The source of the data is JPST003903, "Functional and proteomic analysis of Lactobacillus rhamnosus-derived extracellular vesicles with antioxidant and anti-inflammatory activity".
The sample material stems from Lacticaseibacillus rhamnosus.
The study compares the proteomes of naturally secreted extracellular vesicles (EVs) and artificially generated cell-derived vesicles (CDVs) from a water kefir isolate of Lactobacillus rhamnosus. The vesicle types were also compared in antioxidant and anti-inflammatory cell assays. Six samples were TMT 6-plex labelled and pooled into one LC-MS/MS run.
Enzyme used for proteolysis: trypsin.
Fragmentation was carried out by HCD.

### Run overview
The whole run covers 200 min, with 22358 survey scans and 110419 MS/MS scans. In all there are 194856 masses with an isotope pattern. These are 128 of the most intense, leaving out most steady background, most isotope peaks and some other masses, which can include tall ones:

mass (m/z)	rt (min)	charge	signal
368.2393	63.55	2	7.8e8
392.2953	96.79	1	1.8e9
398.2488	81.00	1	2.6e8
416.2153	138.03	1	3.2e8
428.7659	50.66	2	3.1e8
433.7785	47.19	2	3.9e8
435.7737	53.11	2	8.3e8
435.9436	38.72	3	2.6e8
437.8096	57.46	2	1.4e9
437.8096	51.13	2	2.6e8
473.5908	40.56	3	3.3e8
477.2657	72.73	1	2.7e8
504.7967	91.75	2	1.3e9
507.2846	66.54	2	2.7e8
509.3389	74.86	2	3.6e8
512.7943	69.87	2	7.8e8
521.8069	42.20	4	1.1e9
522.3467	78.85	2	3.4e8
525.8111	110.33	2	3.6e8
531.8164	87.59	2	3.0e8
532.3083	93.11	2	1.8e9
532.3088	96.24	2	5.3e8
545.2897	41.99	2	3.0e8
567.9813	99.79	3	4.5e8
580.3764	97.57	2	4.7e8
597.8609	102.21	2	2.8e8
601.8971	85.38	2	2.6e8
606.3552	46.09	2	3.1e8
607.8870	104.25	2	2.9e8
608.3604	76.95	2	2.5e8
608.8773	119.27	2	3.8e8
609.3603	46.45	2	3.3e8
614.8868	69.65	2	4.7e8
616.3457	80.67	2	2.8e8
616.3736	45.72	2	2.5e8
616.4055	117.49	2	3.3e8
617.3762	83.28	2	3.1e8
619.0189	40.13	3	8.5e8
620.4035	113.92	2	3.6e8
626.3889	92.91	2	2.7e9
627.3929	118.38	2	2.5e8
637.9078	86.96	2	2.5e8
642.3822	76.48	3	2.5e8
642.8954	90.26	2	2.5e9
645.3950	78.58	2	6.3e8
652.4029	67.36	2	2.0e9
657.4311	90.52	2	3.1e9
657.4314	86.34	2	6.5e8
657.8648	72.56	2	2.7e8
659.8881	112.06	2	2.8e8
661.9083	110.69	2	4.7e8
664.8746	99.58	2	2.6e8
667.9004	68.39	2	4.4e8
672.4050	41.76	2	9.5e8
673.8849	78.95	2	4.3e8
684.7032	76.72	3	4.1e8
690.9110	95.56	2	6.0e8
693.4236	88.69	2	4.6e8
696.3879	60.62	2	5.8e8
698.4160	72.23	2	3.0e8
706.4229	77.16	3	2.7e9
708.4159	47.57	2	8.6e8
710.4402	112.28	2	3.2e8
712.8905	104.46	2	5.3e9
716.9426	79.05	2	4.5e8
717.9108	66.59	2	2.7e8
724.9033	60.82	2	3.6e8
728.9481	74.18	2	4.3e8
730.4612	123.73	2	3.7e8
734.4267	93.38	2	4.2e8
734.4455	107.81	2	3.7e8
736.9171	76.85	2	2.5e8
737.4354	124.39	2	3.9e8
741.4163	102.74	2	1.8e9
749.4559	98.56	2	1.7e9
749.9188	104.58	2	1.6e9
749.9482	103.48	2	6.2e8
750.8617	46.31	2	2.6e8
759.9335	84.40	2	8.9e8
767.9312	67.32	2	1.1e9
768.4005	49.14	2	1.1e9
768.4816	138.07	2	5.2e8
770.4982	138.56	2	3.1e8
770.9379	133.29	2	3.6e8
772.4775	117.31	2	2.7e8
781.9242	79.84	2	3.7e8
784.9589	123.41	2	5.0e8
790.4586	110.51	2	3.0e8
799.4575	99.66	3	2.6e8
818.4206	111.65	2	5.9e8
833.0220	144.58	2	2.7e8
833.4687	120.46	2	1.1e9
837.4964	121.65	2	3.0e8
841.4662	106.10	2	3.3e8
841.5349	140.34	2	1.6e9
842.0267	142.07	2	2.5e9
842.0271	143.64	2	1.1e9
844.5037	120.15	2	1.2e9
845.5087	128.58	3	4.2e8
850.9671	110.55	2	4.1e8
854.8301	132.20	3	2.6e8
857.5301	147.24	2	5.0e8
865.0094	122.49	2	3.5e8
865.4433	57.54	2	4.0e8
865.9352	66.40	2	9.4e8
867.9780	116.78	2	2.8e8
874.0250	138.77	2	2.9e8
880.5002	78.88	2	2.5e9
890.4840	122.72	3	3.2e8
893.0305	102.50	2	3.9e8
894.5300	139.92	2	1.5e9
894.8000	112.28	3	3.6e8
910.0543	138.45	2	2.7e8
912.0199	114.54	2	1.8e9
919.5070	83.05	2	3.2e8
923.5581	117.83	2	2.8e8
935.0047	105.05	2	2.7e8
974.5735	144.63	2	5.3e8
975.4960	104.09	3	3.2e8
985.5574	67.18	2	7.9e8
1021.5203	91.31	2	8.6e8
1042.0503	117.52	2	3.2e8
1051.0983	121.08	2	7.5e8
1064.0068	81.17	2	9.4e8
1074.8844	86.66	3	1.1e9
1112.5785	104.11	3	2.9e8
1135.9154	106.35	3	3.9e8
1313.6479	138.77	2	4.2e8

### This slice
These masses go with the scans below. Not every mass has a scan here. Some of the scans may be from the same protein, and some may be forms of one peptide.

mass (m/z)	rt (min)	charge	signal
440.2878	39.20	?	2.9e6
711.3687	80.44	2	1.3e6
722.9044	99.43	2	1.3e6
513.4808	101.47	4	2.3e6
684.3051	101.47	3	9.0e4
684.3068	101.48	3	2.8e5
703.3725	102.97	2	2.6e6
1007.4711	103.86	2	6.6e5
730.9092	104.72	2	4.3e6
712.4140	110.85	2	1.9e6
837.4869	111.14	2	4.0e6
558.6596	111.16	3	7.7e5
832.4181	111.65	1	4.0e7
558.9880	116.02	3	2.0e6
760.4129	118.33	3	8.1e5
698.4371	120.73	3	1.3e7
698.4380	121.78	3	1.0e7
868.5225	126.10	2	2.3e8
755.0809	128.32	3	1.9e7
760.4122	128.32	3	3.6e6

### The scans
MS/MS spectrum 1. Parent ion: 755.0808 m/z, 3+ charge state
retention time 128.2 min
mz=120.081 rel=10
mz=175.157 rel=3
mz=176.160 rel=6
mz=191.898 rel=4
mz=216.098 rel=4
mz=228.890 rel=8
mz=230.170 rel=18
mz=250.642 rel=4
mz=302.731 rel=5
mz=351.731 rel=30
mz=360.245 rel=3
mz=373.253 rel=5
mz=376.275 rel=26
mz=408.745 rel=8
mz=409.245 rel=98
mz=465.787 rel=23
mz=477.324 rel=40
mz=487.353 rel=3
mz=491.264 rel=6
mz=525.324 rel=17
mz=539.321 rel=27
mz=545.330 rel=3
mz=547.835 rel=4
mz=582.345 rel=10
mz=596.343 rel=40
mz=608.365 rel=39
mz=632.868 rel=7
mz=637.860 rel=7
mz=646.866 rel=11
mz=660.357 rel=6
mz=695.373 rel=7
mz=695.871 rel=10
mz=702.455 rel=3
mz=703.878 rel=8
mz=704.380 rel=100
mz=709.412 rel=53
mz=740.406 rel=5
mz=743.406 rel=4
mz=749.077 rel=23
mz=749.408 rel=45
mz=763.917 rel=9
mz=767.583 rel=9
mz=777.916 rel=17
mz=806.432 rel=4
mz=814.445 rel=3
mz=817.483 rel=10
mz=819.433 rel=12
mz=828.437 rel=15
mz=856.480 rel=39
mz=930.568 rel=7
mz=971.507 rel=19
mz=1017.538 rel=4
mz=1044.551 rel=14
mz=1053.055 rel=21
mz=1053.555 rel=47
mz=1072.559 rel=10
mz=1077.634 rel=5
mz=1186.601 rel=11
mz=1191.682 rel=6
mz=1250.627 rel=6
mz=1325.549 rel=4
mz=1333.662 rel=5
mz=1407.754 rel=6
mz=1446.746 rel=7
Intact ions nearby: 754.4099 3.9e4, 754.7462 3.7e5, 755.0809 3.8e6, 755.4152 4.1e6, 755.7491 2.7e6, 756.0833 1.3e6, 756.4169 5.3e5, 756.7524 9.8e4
Ions assigned:
y1 376.275
y2 477.324
y3 608.365
y4 709.412
y5 856.480
y6 971.507
y7 1072.559
y8 1186.601
y9 1333.662
y10 1446.746
b2 702.455
b2(2+) 351.731
b3 817.483
b3(2+) 409.245
b4 930.568
b4(2+) 465.787
b5 1077.634
b5(2+) 539.321
b6 1191.682
b6(2+) 596.343
b7(2+) 646.866
b8 1407.754
b8(2+) 704.380
b9(2+) 777.916
b10(2+) 828.437
b7-18(2+) 637.860
b8-18(2+) 695.373
b8-17(2+) 695.871
b10-18(2+) 819.433
prec-18(3+) 749.077
prec-17(3+) 749.408
int NT 216.098
imm(F) 120.081
cleaved tag 230.170
Leading candidate: (tmt)-K(tmt)DDLFNTDFTMTK(tmt)
Confidence in the match: confident, 99%

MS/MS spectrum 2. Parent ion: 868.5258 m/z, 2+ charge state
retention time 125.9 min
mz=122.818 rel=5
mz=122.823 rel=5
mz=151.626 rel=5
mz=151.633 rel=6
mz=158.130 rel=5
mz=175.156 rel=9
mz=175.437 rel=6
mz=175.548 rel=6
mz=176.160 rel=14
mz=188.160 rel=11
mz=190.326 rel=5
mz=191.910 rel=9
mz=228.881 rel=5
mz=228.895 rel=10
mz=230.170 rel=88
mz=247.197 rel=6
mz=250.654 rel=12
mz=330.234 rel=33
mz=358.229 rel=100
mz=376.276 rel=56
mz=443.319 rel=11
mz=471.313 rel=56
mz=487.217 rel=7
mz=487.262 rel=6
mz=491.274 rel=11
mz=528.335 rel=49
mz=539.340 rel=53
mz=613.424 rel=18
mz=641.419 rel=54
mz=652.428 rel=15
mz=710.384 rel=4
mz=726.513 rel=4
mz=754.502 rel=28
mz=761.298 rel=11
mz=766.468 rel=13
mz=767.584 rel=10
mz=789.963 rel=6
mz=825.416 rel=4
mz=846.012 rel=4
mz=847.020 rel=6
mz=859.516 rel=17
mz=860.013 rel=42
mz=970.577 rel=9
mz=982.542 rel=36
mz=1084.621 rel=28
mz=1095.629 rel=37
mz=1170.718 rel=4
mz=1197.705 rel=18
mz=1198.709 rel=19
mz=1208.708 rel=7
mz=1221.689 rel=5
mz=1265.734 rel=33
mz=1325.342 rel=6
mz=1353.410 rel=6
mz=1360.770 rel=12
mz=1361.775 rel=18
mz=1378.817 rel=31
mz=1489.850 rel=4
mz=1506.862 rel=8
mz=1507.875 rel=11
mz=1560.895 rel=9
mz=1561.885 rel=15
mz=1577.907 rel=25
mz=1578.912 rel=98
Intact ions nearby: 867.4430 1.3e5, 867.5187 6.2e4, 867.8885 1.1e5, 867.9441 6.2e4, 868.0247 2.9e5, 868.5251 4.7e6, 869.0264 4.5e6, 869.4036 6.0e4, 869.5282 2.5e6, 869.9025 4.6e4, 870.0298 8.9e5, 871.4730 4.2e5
Ions assigned:
y1 376.276
y2 539.340
y3 652.428
y4 766.468
y6 982.542
y7 1095.629
y8 1208.708
y9 1265.734
y10 1378.817
b1 358.229
b2 471.313
b3 528.335
b4 641.419
b5 754.502
b7 970.577
b8 1084.621
b9 1197.705
b10 1360.770
a1 330.234
a2 443.319
a4 613.424
a5 726.513
prec-18(2+) 859.516
prec-17(2+) 860.013
cleaved tag 230.170
b9 iso1 1198.709
b10 iso1 1361.775
Leading candidate: (tmt)-QLGILDTNIYK(tmt)
Confidence in the match: confident, 99%

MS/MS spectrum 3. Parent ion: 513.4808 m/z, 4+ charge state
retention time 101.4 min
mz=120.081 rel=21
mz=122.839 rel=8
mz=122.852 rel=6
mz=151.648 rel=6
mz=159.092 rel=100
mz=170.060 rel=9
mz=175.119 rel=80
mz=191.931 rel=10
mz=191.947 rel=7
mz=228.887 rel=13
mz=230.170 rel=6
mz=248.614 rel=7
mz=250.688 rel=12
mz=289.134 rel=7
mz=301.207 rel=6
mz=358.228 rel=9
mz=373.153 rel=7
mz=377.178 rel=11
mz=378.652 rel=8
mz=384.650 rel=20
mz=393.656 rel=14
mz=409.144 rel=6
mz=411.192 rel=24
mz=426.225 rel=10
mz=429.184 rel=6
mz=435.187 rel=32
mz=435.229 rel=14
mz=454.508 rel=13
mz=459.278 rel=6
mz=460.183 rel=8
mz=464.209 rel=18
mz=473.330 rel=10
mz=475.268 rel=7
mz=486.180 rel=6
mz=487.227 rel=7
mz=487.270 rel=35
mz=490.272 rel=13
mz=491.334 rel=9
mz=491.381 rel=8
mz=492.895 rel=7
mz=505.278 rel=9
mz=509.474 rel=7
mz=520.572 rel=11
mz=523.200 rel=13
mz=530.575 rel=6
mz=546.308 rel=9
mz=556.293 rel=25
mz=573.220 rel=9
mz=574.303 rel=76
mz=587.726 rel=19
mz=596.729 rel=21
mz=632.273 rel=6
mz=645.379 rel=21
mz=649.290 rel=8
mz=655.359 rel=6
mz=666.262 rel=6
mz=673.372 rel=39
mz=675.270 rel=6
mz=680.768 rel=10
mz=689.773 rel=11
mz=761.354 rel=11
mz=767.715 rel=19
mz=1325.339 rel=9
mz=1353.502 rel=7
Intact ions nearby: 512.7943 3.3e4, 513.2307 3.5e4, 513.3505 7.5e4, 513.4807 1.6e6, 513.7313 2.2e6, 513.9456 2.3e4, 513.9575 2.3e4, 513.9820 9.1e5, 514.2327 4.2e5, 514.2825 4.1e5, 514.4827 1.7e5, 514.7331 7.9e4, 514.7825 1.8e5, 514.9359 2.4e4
Ions assigned:
y1 175.119
y3 377.178
y4 464.209
y6 649.290
y10(2+) 523.200
y11(2+) 596.729
y12(2+) 689.773
b1 301.207
b2 358.228
b3 487.270
b4 574.303
b5 673.372
y11-18(2+) 587.726
y12-18(2+) 680.768
b4-18 556.293
b5-18 655.359
a3 459.278
a4 546.308
a5 645.379
imm(F) 120.081
imm(W) 159.092
cleaved tag 230.170
Leading candidate: (tmt)-AGESVWFGSDVGQSSDR + a calcium ion in place of two protons (+37.947 Da) (site open)
Confidence in the match: fairly confident, 90%

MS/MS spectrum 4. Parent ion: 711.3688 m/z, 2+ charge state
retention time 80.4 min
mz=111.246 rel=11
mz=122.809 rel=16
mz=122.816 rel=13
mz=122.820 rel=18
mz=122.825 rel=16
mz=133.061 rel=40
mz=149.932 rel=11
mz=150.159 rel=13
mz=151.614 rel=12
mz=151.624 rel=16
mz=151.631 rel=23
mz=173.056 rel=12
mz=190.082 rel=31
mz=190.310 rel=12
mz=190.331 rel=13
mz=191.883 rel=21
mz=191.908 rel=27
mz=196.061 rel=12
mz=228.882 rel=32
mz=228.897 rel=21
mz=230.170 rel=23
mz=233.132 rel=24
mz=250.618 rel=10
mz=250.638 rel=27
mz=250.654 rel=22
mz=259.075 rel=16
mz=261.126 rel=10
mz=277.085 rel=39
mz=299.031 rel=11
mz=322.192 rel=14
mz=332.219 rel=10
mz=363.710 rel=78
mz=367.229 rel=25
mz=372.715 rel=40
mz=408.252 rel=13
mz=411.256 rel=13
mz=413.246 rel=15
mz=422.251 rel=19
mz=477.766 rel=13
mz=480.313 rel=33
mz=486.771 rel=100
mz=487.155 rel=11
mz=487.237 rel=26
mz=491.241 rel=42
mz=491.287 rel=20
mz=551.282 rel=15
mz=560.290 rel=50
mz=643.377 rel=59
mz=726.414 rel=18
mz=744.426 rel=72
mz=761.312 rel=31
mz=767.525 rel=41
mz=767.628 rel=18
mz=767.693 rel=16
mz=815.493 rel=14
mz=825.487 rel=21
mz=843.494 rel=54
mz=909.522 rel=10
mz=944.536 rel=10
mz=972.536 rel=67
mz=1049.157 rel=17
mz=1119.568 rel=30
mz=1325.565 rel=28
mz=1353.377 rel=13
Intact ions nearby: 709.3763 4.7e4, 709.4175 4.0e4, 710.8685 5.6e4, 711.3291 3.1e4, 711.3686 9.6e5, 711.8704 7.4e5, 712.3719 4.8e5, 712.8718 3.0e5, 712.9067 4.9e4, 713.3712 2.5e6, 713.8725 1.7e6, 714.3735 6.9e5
Ions assigned:
y1 133.061
y2 190.082
b1 367.229
b2 480.313
b3 643.377
b4 744.426
b5 843.494
b5(2+) 422.251
b6 972.536
b6(2+) 486.771
b7 1119.568
b7(2+) 560.290
y2-17 173.056
b4-18 726.414
b5-18 825.487
b5-18(2+) 413.246
b6-18(2+) 477.766
b7-18(2+) 551.282
a5 815.493
a6 944.536
int M(ox)L-28 233.132
int EM(ox)-18 259.075
int M(ox)L 261.126
int EM(ox) 277.085
cleaved tag 230.170
Leading candidate: (tmt)-HLYTVEM(ox)LGN
Confidence in the match: confident, 99%

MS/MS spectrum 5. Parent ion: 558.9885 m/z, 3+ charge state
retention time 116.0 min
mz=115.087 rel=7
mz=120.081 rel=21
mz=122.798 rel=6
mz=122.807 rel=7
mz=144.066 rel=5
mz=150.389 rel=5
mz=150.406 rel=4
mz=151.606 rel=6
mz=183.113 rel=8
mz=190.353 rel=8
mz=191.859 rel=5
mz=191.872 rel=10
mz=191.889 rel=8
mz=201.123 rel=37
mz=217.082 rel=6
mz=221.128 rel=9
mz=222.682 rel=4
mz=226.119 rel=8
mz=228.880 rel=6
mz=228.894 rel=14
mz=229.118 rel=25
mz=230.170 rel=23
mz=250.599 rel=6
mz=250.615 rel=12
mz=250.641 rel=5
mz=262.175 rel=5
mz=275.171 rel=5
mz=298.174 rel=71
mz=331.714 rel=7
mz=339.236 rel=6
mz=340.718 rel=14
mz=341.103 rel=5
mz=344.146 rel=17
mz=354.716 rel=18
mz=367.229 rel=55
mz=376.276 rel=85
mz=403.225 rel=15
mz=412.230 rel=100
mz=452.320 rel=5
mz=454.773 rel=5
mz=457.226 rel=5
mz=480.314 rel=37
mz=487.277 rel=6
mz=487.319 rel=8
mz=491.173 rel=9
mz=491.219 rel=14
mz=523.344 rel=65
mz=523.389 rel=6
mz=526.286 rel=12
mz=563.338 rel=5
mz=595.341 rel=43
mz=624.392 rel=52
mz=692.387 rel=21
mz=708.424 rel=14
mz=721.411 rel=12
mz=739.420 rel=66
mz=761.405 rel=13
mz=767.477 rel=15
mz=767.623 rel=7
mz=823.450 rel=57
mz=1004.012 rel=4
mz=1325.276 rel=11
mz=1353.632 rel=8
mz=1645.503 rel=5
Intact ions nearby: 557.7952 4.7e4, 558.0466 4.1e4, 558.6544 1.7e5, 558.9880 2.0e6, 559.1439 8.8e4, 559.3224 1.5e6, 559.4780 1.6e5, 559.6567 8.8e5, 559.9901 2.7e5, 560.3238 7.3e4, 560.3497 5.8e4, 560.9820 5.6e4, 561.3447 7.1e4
Ions assigned:
y1 376.276
y2 523.344
y2(2+) 262.175
y3 624.392
y4 739.420
b1 367.229
b2 480.314
b3 595.341
b3(2+) 298.174
b4 708.424
b4(2+) 354.716
b5 823.450
b5(2+) 412.230
b7(2+) 526.286
y4-18 721.411
b5-18(2+) 403.225
a1 339.236
a2 452.320
int LN(deam)-28 201.123
int DT 217.082
int LN(deam) 229.118
int N(deam)LD 344.146
imm(F) 120.081
cleaved tag 230.170
Leading candidate: (tmt)-HLN(deam)LDIDTFK(tmt)
Confidence in the match: confident, 99%

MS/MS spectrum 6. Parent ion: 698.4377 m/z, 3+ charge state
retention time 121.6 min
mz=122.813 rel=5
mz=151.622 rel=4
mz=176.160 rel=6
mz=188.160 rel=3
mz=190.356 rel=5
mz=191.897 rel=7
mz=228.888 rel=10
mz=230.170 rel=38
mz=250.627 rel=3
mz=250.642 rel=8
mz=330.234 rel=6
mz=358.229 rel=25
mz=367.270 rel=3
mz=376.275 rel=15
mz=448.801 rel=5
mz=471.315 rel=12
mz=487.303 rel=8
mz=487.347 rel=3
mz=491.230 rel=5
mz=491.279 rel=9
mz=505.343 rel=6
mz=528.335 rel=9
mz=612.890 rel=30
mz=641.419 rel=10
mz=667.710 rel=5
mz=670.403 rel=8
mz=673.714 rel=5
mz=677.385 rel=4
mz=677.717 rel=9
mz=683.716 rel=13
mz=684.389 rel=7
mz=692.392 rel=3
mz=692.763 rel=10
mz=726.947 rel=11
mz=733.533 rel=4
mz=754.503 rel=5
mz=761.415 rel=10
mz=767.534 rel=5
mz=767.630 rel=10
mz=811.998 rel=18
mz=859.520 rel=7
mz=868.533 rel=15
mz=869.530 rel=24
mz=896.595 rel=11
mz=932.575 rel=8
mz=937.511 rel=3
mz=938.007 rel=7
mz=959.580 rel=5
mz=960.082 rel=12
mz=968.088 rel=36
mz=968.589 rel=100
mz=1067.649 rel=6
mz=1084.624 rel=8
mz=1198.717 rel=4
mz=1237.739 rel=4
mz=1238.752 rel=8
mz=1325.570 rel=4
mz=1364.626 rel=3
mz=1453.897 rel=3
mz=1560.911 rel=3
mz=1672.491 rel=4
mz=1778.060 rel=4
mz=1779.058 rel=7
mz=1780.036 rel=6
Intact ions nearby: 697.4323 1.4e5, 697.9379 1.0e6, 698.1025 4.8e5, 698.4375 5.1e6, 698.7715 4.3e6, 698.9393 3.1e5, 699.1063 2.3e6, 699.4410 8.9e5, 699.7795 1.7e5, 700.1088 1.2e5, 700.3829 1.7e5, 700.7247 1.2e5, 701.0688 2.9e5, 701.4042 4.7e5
Against scan 2, this peptide measures about 357.25 Da heavier. Recurring here: that scan's b1, b2, b3, b4, b5, b8 and y1. Moved by the same mass: scan 2's y2 to 896.595 (y3 here).
Ions assigned:
y1 376.275
y2 733.533
y2(2+) 367.270
y3 896.595
y3(2+) 448.801
y4(2+) 505.343
y6(2+) 612.890
y7(2+) 670.403
y8(2+) 726.947
y10(2+) 811.998
y11(2+) 868.533
b1 358.229
b2 471.315
b3 528.335
b4 641.419
b5 754.503
b6 869.530
b8 1084.624
b11(2+) 859.520
a1 330.234
prec-17(3+) 692.763
cleaved tag 230.170
Leading candidate: (tmt)-QLGILDTNIYK(tmt)K(tmt)
Confidence in the match: confident, 99%

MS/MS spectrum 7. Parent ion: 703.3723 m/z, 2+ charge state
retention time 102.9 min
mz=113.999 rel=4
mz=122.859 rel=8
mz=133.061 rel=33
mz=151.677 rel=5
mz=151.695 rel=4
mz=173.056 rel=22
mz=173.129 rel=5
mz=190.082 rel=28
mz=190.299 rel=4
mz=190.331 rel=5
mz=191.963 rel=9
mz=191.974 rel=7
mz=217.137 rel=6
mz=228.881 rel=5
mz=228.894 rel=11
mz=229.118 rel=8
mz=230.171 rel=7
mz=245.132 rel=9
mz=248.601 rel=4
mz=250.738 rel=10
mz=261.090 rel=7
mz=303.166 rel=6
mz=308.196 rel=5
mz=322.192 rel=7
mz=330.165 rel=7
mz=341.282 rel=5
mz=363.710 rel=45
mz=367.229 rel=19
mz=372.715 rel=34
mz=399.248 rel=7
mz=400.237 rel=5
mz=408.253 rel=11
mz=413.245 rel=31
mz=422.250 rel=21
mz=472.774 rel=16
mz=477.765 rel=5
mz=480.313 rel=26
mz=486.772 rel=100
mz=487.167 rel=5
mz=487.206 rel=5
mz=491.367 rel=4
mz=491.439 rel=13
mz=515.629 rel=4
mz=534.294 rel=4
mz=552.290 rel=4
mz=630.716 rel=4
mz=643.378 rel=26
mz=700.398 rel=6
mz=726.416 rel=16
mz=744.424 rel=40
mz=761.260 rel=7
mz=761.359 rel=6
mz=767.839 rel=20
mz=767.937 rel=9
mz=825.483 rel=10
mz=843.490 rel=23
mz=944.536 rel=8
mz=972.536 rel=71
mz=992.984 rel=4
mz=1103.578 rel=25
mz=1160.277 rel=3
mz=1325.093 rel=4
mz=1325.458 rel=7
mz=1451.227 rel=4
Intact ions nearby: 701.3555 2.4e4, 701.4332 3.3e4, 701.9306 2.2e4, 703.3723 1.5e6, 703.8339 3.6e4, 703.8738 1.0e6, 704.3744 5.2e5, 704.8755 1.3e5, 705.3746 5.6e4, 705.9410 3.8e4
Relative to scan 4, the neutral mass is about 15.99 Da lighter. Recurring here: scan 4's b3, b4, b5, b5(2+), b6, b6(2+), y1 and y2. Moved by the same mass, divided by the ion's charge: scan 4's b7 to 1103.578, b7(2+) to 552.290.
Ions assigned:
y1 133.061
y2 190.082
y3 303.166
b1 367.229
b2 480.313
b3 643.378
b4 744.424
b5 843.490
b5(2+) 422.250
b6 972.536
b6(2+) 486.772
b7 1103.578
b7(2+) 552.290
y2-17 173.056
b4-18 726.416
b5-18 825.483
b5-18(2+) 413.245
b6-18(2+) 477.765
a6 944.536
int ML-28 217.137
int VE 229.118
int ML 245.132
int EM 261.090
int TVE 330.165
cleaved tag 230.171
Leading candidate: (tmt)-HLYTVEMLGN
Confidence in the match: confident, 99%

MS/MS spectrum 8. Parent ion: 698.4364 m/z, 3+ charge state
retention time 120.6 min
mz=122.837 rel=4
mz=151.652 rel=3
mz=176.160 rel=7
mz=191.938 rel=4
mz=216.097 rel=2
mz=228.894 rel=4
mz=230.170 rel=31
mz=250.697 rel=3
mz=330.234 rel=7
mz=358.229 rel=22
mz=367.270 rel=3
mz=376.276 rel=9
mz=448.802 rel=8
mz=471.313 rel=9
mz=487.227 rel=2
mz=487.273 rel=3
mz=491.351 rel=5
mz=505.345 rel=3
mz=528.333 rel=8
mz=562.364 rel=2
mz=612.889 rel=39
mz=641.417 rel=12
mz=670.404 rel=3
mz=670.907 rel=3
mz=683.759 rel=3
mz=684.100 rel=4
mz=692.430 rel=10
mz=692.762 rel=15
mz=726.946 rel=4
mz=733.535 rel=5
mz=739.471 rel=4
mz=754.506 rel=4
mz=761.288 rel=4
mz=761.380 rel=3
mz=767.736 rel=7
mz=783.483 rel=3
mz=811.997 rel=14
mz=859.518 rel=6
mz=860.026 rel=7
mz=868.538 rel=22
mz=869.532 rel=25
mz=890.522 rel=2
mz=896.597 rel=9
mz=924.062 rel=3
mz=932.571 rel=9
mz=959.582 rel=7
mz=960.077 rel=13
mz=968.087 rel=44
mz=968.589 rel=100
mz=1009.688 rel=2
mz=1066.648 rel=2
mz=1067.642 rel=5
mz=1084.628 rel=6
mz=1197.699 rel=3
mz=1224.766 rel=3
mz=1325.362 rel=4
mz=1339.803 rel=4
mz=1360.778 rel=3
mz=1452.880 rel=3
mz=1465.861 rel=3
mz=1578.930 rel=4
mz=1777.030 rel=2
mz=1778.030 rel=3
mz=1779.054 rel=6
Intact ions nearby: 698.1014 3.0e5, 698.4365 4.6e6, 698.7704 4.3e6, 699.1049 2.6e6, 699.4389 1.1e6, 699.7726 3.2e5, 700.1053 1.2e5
Same precursor as scan 6. Shared peaks include that scan's y3, y3(2+), y4(2+), y6(2+), y7(2+), y8(2+), y10(2+) and y11(2+).
Ions assigned:
y1 376.276
y2 733.535
y2(2+) 367.270
y3 896.597
y3(2+) 448.802
y4 1009.688
y4(2+) 505.345
y5(2+) 562.364
y6 1224.766
y6(2+) 612.889
y7 1339.803
y7(2+) 670.404
y8 1452.880
y8(2+) 726.946
y9(2+) 783.483
y10(2+) 811.997
y11(2+) 868.538
b1 358.229
b2 471.313
b3 528.333
b4 641.417
b5 754.506
b6 869.532
b8 1084.628
b9 1197.699
b10 1360.778
b11(2+) 859.518
y11-17(2+) 860.026
a1 330.234
prec-18(3+) 692.430
prec-17(3+) 692.762
int TN 216.097
cleaved tag 230.170
y7(2+) iso1 670.907
Leading candidate: (tmt)-QLGILDTNIYK(tmt)K(tmt)
Confidence in the match: confident, 99%

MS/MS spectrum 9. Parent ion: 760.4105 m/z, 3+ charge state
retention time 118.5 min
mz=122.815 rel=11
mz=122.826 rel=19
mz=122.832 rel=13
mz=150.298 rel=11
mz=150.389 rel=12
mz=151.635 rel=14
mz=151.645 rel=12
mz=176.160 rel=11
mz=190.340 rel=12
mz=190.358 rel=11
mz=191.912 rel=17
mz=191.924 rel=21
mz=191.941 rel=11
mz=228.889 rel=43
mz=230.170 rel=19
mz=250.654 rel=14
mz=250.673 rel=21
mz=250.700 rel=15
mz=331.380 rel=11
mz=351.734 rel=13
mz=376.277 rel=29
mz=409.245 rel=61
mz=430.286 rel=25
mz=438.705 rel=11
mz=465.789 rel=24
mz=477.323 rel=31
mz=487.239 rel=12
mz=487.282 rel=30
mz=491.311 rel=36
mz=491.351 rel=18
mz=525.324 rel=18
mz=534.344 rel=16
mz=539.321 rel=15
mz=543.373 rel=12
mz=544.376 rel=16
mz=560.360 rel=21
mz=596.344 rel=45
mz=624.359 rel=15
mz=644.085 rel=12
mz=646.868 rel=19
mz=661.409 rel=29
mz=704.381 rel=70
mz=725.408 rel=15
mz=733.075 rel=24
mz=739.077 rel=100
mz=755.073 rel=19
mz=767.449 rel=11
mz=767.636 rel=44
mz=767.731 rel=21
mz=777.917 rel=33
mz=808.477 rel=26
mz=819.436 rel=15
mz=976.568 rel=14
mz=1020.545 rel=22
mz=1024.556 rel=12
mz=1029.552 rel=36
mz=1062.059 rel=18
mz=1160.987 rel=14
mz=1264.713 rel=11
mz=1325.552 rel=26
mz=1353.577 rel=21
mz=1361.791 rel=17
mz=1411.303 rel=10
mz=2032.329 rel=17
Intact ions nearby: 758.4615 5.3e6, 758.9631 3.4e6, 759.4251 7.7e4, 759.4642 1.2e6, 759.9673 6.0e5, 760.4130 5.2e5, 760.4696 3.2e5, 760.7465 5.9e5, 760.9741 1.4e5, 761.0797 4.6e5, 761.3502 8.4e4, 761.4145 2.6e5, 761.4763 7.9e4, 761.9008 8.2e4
Against scan 1, the neutral mass is about 15.99 Da heavier. Shared peaks include scan 1's b4(2+), b5(2+), b6(2+), b7(2+), b8(2+), b9(2+), y1 and y2. Moved by the same mass: that scan's y3 to 624.359, y4 to 725.408.
Ions assigned:
y1 376.277
y2 477.323
y3 624.359
y4 725.408
b2(2+) 351.734
b3(2+) 409.245
b4(2+) 465.789
b5(2+) 539.321
b6(2+) 596.344
b7(2+) 646.868
b8(2+) 704.381
b9(2+) 777.917
y3-64 560.360
y4-64 661.409
y5-64 808.477
y7-64 1024.556
b10-18(2+) 819.436
prec-64(3+) 739.077
cleaved tag 230.170
Leading candidate: (tmt)-K(tmt)DDLFNTDFTM(ox)TK(tmt)
Confidence in the match: confident, 99%

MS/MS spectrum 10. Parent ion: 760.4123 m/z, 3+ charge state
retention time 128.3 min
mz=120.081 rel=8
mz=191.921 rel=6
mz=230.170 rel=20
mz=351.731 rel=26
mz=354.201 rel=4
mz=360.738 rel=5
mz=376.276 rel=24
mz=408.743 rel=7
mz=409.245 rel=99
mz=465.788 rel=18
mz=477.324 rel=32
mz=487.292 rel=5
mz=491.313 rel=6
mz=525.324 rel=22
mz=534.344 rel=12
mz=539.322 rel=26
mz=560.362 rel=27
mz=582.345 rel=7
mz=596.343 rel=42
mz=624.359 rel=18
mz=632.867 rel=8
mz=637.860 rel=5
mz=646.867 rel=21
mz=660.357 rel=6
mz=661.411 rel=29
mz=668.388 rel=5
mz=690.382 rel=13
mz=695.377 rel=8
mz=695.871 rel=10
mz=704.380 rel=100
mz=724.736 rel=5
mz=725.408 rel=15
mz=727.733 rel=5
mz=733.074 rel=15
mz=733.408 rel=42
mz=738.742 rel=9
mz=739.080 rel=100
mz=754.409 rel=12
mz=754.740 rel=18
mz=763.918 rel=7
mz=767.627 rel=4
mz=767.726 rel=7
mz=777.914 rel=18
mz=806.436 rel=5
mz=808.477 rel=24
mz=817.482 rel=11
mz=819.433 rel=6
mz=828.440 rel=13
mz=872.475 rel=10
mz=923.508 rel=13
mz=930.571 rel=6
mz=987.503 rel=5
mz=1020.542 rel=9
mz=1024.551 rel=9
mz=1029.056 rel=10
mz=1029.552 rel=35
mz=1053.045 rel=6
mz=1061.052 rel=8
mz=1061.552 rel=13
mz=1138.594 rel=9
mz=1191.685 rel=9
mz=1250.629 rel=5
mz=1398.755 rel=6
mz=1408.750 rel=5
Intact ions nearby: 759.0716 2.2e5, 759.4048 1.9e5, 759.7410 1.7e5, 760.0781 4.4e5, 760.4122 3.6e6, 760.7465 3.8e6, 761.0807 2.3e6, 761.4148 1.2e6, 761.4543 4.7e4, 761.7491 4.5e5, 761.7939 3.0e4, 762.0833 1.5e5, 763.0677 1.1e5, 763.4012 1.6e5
The same precursor as scan 9, but 10 min later. Recurring here: scan 9's b6(2+), b7(2+), b8(2+), b9(2+), y1, y2, y3 and y4.
Ions assigned:
y1 376.276
y2 477.324
y3 624.359
y4 725.408
y5 872.475
y6 987.503
b2(2+) 351.731
b3 817.482
b3(2+) 409.245
b4 930.571
b4(2+) 465.788
b5(2+) 539.322
b6 1191.685
b6(2+) 596.343
b7(2+) 646.867
b8(2+) 704.380
b9(2+) 777.914
b10(2+) 828.440
y3-64 560.362
y4-64 661.411
y4-18(2+) 354.201
y5-64 808.477
y6-64 923.508
y7-64 1024.551
y8-64 1138.594
y10-64 1398.755
b7-18(2+) 637.860
b8-18(2+) 695.377
b8-17(2+) 695.871
b10-18(2+) 819.433
prec-64(3+) 739.080
prec-18(3+) 754.409
prec-17(3+) 754.740
imm(F) 120.081
cleaved tag 230.170
Leading candidate: (tmt)-K(tmt)DDLFNTDFTM(ox)TK(tmt)
Confidence in the match: confident, 99%

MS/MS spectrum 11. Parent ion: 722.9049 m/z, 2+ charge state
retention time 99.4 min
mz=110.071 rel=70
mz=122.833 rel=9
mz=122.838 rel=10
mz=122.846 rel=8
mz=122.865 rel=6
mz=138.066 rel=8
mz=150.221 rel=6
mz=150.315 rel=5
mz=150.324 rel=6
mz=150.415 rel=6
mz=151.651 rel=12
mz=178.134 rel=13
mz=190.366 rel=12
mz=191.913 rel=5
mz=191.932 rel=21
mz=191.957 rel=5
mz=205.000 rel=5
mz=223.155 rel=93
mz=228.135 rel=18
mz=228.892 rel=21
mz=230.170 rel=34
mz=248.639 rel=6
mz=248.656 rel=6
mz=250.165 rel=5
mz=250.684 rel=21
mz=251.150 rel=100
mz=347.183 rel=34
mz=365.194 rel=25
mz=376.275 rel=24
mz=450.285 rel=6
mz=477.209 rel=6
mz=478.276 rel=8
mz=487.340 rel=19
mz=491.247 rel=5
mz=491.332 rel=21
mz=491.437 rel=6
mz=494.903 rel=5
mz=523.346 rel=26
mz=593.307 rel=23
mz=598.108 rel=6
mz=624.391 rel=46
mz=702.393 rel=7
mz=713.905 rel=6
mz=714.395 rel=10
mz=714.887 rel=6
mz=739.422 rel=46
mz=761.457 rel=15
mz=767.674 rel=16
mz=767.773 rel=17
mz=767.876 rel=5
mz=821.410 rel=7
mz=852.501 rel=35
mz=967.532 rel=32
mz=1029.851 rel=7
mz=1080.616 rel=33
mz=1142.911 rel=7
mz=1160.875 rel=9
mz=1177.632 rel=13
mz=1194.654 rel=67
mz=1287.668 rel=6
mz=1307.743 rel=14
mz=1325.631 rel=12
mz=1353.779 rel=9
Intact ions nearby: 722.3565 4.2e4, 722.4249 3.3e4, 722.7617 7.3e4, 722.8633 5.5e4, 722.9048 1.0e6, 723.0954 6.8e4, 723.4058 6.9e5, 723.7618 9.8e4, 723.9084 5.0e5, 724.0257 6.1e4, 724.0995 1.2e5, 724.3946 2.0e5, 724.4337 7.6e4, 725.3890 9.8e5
Relative to scan 5, the neutral mass is about 230.15 Da lighter. Recurring here: scan 5's y1, y2, y3 and y4. Moved by the same mass: scan 5's b3 to 365.194, b4 to 478.276, b5 to 593.307.
Ions assigned:
y1 376.275
y2 523.346
y3 624.391
y4 739.422
y5 852.501
y6 967.532
y7 1080.616
y8 1194.654
y9 1307.743
b2 251.150
b3 365.194
b4 478.276
b5 593.307
b7 821.410
y8-17 1177.632
b3-18 347.183
a2 223.155
a4 450.285
prec-18(2+) 713.905
prec-17(2+) 714.395
int LN 228.135
imm(H) 110.071
cleaved tag 230.170
Leading candidate: HLNLDIDTFK(tmt)
Confidence in the match: confident, 99%

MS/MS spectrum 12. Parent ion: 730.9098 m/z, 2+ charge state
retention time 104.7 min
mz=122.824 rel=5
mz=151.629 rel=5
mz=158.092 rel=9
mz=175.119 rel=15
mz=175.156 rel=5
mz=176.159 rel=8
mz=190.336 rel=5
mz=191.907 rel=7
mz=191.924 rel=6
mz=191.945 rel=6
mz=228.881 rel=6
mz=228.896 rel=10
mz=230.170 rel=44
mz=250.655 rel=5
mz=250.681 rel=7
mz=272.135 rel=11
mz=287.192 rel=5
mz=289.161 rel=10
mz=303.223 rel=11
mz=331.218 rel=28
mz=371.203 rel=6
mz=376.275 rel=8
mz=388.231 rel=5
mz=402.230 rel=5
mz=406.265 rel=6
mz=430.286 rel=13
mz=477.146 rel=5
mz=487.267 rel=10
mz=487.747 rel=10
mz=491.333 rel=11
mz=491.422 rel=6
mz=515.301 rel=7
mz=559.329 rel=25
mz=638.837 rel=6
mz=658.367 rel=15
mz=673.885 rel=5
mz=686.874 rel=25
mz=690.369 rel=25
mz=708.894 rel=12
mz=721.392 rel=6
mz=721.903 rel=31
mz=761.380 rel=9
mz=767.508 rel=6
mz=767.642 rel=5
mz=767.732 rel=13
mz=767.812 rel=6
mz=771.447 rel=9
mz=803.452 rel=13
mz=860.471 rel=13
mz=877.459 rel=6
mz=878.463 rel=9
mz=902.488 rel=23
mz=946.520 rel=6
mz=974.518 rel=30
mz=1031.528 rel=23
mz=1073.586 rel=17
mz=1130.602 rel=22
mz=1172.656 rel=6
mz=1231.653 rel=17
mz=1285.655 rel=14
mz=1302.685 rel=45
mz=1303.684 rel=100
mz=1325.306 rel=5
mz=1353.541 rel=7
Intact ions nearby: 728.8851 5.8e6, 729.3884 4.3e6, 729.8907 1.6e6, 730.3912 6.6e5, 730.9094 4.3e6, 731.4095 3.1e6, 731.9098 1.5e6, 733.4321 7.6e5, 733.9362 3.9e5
Ions assigned:
y1 175.119
y3 289.161
y4 388.231
y7 658.367
y8 771.447
y9 902.488
y10 1031.528
y11 1130.602
b1 331.218
b2 430.286
b3 559.329
b4 690.369
b5 803.452
b6 860.471
b7 974.518
b8 1073.586
b9 1172.656
y1-17 158.092
y3-17 272.135
y4-17 371.203
a1 303.223
a7 946.520
prec-18(2+) 721.903
cleaved tag 230.170
Leading candidate: (tmt)-TVEMLGNVVGGR
Confidence in the match: confident, 99%

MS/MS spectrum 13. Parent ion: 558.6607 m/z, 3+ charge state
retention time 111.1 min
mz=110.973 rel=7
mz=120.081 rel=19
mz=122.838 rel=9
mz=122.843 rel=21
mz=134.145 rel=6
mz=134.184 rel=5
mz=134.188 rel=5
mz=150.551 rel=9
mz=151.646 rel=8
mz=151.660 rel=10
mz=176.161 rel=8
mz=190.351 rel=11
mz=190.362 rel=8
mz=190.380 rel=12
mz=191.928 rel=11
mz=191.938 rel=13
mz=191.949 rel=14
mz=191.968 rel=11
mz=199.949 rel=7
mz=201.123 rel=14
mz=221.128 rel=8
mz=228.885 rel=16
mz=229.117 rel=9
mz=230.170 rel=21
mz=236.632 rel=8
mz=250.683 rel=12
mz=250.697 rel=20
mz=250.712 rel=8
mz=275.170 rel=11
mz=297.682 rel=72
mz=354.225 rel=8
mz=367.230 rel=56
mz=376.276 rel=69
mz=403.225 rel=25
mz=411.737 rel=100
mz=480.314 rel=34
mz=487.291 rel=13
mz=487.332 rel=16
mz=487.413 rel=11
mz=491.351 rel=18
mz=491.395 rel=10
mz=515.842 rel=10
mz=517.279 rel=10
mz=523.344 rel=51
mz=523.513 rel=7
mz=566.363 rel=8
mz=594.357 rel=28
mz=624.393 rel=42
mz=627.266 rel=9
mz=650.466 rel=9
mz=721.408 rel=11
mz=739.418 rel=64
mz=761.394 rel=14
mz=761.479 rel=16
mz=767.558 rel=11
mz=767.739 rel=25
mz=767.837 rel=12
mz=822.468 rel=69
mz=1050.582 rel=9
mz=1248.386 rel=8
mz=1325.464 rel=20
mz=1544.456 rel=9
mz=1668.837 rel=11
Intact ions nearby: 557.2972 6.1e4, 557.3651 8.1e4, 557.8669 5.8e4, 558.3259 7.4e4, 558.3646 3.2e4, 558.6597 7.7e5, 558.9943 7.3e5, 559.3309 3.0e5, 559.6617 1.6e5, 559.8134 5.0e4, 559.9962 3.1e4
Compared with scan 11, this peptide measures about 229.17 Da heavier. The peaks in common include scan 11's y1, y2, y3 and y4. Moved by the same mass: that scan's b2 to 480.314, b3 to 594.357, b5 to 822.468, b7 to 1050.582.
Ions assigned:
y1 376.276
y2 523.344
y3 624.393
y4 739.418
b1 367.230
b2 480.314
b3 594.357
b3(2+) 297.682
b4(2+) 354.225
b5 822.468
b5(2+) 411.737
b7 1050.582
y4-18 721.408
b5-17(2+) 403.225
b7-17(2+) 517.279
a3 566.363
int LD-28 201.123
int LD 229.117
imm(F) 120.081
cleaved tag 230.170
Leading candidate: (tmt)-HLNLDIDTFK(tmt)
Confidence in the match: confident, 99%

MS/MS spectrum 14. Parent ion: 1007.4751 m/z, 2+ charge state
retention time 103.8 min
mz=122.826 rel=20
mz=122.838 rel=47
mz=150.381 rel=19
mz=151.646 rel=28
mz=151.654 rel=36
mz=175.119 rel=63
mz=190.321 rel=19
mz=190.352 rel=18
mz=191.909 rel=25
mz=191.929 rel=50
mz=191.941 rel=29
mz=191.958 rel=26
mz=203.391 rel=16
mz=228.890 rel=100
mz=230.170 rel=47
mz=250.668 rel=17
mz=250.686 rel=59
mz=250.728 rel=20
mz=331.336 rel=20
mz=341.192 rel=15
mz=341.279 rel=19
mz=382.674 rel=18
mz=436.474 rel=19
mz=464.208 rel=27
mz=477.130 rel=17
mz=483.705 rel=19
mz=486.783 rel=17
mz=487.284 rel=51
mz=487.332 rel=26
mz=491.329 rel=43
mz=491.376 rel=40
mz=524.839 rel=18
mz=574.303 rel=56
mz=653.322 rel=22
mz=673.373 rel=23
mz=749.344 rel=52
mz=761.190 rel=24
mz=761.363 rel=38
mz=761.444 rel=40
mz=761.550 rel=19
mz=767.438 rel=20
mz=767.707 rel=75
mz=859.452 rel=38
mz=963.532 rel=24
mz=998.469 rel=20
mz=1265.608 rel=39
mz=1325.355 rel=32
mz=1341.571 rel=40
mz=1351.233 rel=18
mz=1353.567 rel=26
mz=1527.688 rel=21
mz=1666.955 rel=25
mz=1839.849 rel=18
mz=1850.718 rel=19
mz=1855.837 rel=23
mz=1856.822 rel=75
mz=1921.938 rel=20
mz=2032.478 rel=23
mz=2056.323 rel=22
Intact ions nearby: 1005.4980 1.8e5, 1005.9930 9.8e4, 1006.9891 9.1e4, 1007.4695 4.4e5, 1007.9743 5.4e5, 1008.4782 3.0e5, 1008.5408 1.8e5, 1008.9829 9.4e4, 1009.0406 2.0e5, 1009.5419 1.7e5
Compared with scan 3, the neutral mass is about 36.96 Da lighter. Shared peaks include scan 3's b4, b5, y1 and y4.
Ions assigned:
y1 175.119
y4 464.208
y7 749.344
y12 1341.571
y14 1527.688
b4 574.303
b5 673.373
b6 859.452
b10 1265.608
prec-18(2+) 998.469
cleaved tag 230.170
Leading candidate: (tmt)-AGESVWFGSDVGQ(deam)SSDR
Confidence in the match: leaning, 80%

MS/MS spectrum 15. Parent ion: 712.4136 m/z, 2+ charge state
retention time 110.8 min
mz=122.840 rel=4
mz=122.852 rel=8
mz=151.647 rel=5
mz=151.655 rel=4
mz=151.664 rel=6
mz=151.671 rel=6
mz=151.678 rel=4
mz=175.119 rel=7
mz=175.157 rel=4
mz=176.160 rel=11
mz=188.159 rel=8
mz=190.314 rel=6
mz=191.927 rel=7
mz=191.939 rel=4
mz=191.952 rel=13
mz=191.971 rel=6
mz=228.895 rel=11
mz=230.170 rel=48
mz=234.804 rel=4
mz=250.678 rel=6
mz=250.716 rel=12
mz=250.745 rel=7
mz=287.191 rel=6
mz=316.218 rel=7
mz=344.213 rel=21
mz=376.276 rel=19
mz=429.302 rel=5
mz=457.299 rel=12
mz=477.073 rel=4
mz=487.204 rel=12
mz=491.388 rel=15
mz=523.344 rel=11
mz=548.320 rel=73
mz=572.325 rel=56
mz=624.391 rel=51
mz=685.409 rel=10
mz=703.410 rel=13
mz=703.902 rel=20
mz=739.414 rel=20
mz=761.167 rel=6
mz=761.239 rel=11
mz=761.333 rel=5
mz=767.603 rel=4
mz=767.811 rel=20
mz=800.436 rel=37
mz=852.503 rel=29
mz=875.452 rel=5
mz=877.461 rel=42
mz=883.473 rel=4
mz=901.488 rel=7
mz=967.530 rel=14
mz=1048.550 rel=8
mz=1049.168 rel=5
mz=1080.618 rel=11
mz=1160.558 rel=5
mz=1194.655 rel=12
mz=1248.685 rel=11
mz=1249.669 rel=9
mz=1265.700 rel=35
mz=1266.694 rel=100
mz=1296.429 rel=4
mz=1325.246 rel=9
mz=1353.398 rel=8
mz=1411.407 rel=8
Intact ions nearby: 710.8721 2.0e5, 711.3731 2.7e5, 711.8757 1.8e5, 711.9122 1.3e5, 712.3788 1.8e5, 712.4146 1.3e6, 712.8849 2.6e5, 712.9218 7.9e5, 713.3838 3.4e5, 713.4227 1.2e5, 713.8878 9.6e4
Compared with scan 11, this peptide measures about 20.98 Da lighter. The peaks in common include that scan's y1, y2, y3, y4, y5, y6 and y7. Shifted by that mass: scan 11's b3 to 344.213 (b1 here), b4 to 457.299 (b2 here), b5 to 572.325 (b3 here), b7 to 800.436 (b5 here).
Ions assigned:
y1 376.276
y2 523.344
y3 624.391
y4 739.414
y5 852.503
y6 967.530
y7 1080.618
b1 344.213
b2 457.299
b3 572.325
b4 685.409
b5 800.436
b6 901.488
b7 1048.550
b6-18 883.473
a1 316.218
a2 429.302
prec-18(2+) 703.410
prec-17(2+) 703.902
cleaved tag 230.170
Leading candidate: (tmt)-NLDIDTFK(tmt)
Confidence in the match: confident, 99%

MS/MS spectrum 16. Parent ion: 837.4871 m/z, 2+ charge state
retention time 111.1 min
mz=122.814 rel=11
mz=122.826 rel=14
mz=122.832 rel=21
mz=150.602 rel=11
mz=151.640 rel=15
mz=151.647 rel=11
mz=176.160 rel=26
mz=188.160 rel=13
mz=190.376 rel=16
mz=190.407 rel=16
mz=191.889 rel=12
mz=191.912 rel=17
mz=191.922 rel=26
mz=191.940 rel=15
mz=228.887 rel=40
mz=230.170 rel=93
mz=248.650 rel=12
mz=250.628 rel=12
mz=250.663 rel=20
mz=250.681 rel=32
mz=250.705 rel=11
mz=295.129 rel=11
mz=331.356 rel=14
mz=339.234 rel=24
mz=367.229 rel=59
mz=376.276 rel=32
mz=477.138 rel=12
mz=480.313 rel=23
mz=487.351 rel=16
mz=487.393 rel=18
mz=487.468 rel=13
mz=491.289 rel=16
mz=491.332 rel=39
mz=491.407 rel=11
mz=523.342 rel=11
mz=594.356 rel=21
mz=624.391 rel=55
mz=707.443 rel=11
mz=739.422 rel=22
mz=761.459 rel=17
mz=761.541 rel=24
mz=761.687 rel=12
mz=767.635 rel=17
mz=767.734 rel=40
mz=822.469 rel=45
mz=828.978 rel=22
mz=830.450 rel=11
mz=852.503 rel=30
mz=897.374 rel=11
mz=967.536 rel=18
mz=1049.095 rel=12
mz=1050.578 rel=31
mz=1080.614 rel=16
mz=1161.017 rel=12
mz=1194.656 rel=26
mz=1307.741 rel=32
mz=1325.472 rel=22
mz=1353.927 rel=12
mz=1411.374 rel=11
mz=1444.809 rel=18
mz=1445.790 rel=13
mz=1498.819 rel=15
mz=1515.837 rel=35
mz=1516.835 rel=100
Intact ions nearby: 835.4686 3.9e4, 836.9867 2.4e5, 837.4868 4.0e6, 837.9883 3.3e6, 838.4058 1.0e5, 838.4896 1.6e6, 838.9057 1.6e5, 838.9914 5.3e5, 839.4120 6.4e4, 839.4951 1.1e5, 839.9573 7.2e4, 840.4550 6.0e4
Same neutral mass as scan 13, in a different charge state and at about the same time. Recurring here: scan 13's b2, b3, b5, b7, y1, y2, y3 and y4.
Ions assigned:
y1 376.276
y2 523.342
y3 624.391
y4 739.422
y5 852.503
y6 967.536
y7 1080.614
y8 1194.656
y9 1307.741
b1 367.229
b2 480.313
b3 594.356
b4 707.443
b5 822.469
b7 1050.578
a1 339.234
prec-17(2+) 828.978
cleaved tag 230.170
Leading candidate: (tmt)-HLNLDIDTFK(tmt)
Confidence in the match: confident, 99%

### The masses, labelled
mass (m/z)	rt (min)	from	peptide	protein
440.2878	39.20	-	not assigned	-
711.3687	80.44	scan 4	(tmt)-HLYTVEM(ox)LGN	Aminopeptidase (A0AAP8IZ23)
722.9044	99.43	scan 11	HLNLDIDTFK(tmt)	Aminopeptidase (A0AAP8IZ23)
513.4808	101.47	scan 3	(tmt)-AGESVWFGSDVGQSSDR and a calcium ion in place of two protons (+37.947 Da), position not fixed by the fragments	Aminopeptidase (A0AAP8IZ23)
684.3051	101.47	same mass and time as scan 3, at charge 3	(tmt)-AGESVWFGSDVGQSSDR with a calcium ion in place of two protons (+37.947 Da) (unlocalised)	Aminopeptidase (A0AAP8IZ23)
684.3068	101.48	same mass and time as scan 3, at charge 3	(tmt)-AGESVWFGSDVGQSSDR, carrying a calcium ion in place of two protons (+37.947 Da) at an undetermined site	Aminopeptidase (A0AAP8IZ23)
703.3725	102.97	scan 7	(tmt)-HLYTVEMLGN	Aminopeptidase (A0AAP8IZ23)
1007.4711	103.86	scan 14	(tmt)-AGESVWFGSDVGQ(deam)SSDR (uncertain)	Aminopeptidase (A0AAP8IZ23), if the peptide is right
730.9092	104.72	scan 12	(tmt)-TVEMLGNVVGGR	Aminopeptidase (A0AAP8IZ23)
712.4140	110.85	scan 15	(tmt)-NLDIDTFK(tmt)	Aminopeptidase (A0AAP8IZ23)
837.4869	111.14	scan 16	(tmt)-HLNLDIDTFK(tmt)	Aminopeptidase (A0AAP8IZ23)
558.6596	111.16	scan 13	(tmt)-HLNLDIDTFK(tmt)	Aminopeptidase (A0AAP8IZ23)
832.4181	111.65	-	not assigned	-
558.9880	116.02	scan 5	(tmt)-HLN(deam)LDIDTFK(tmt)	Aminopeptidase (A0AAP8IZ23)
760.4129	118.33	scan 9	(tmt)-K(tmt)DDLFNTDFTM(ox)TK(tmt)	Aminopeptidase (A0AAP8IZ23)
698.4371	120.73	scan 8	(tmt)-QLGILDTNIYK(tmt)K(tmt)	Aminopeptidase (A0AAP8IZ23)
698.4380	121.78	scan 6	(tmt)-QLGILDTNIYK(tmt)K(tmt)	Aminopeptidase (A0AAP8IZ23)
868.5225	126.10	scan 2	(tmt)-QLGILDTNIYK(tmt)	Aminopeptidase (A0AAP8IZ23)
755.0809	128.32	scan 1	(tmt)-K(tmt)DDLFNTDFTMTK(tmt)	Aminopeptidase (A0AAP8IZ23)
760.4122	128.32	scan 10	(tmt)-K(tmt)DDLFNTDFTM(ox)TK(tmt)	Aminopeptidase (A0AAP8IZ23)

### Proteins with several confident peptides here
- Scans 1, 2, 3, 4, 5, 6, 7, 8, 9, 10, 11, 12, 13, 15 and 16: 8 peptides of Aminopeptidase (CYJ91_13175, A0AAP8IZ23). These scans cover residues 275-289, 293-302 and 311-351 of its 448 residues. Scan 14 may belong here too.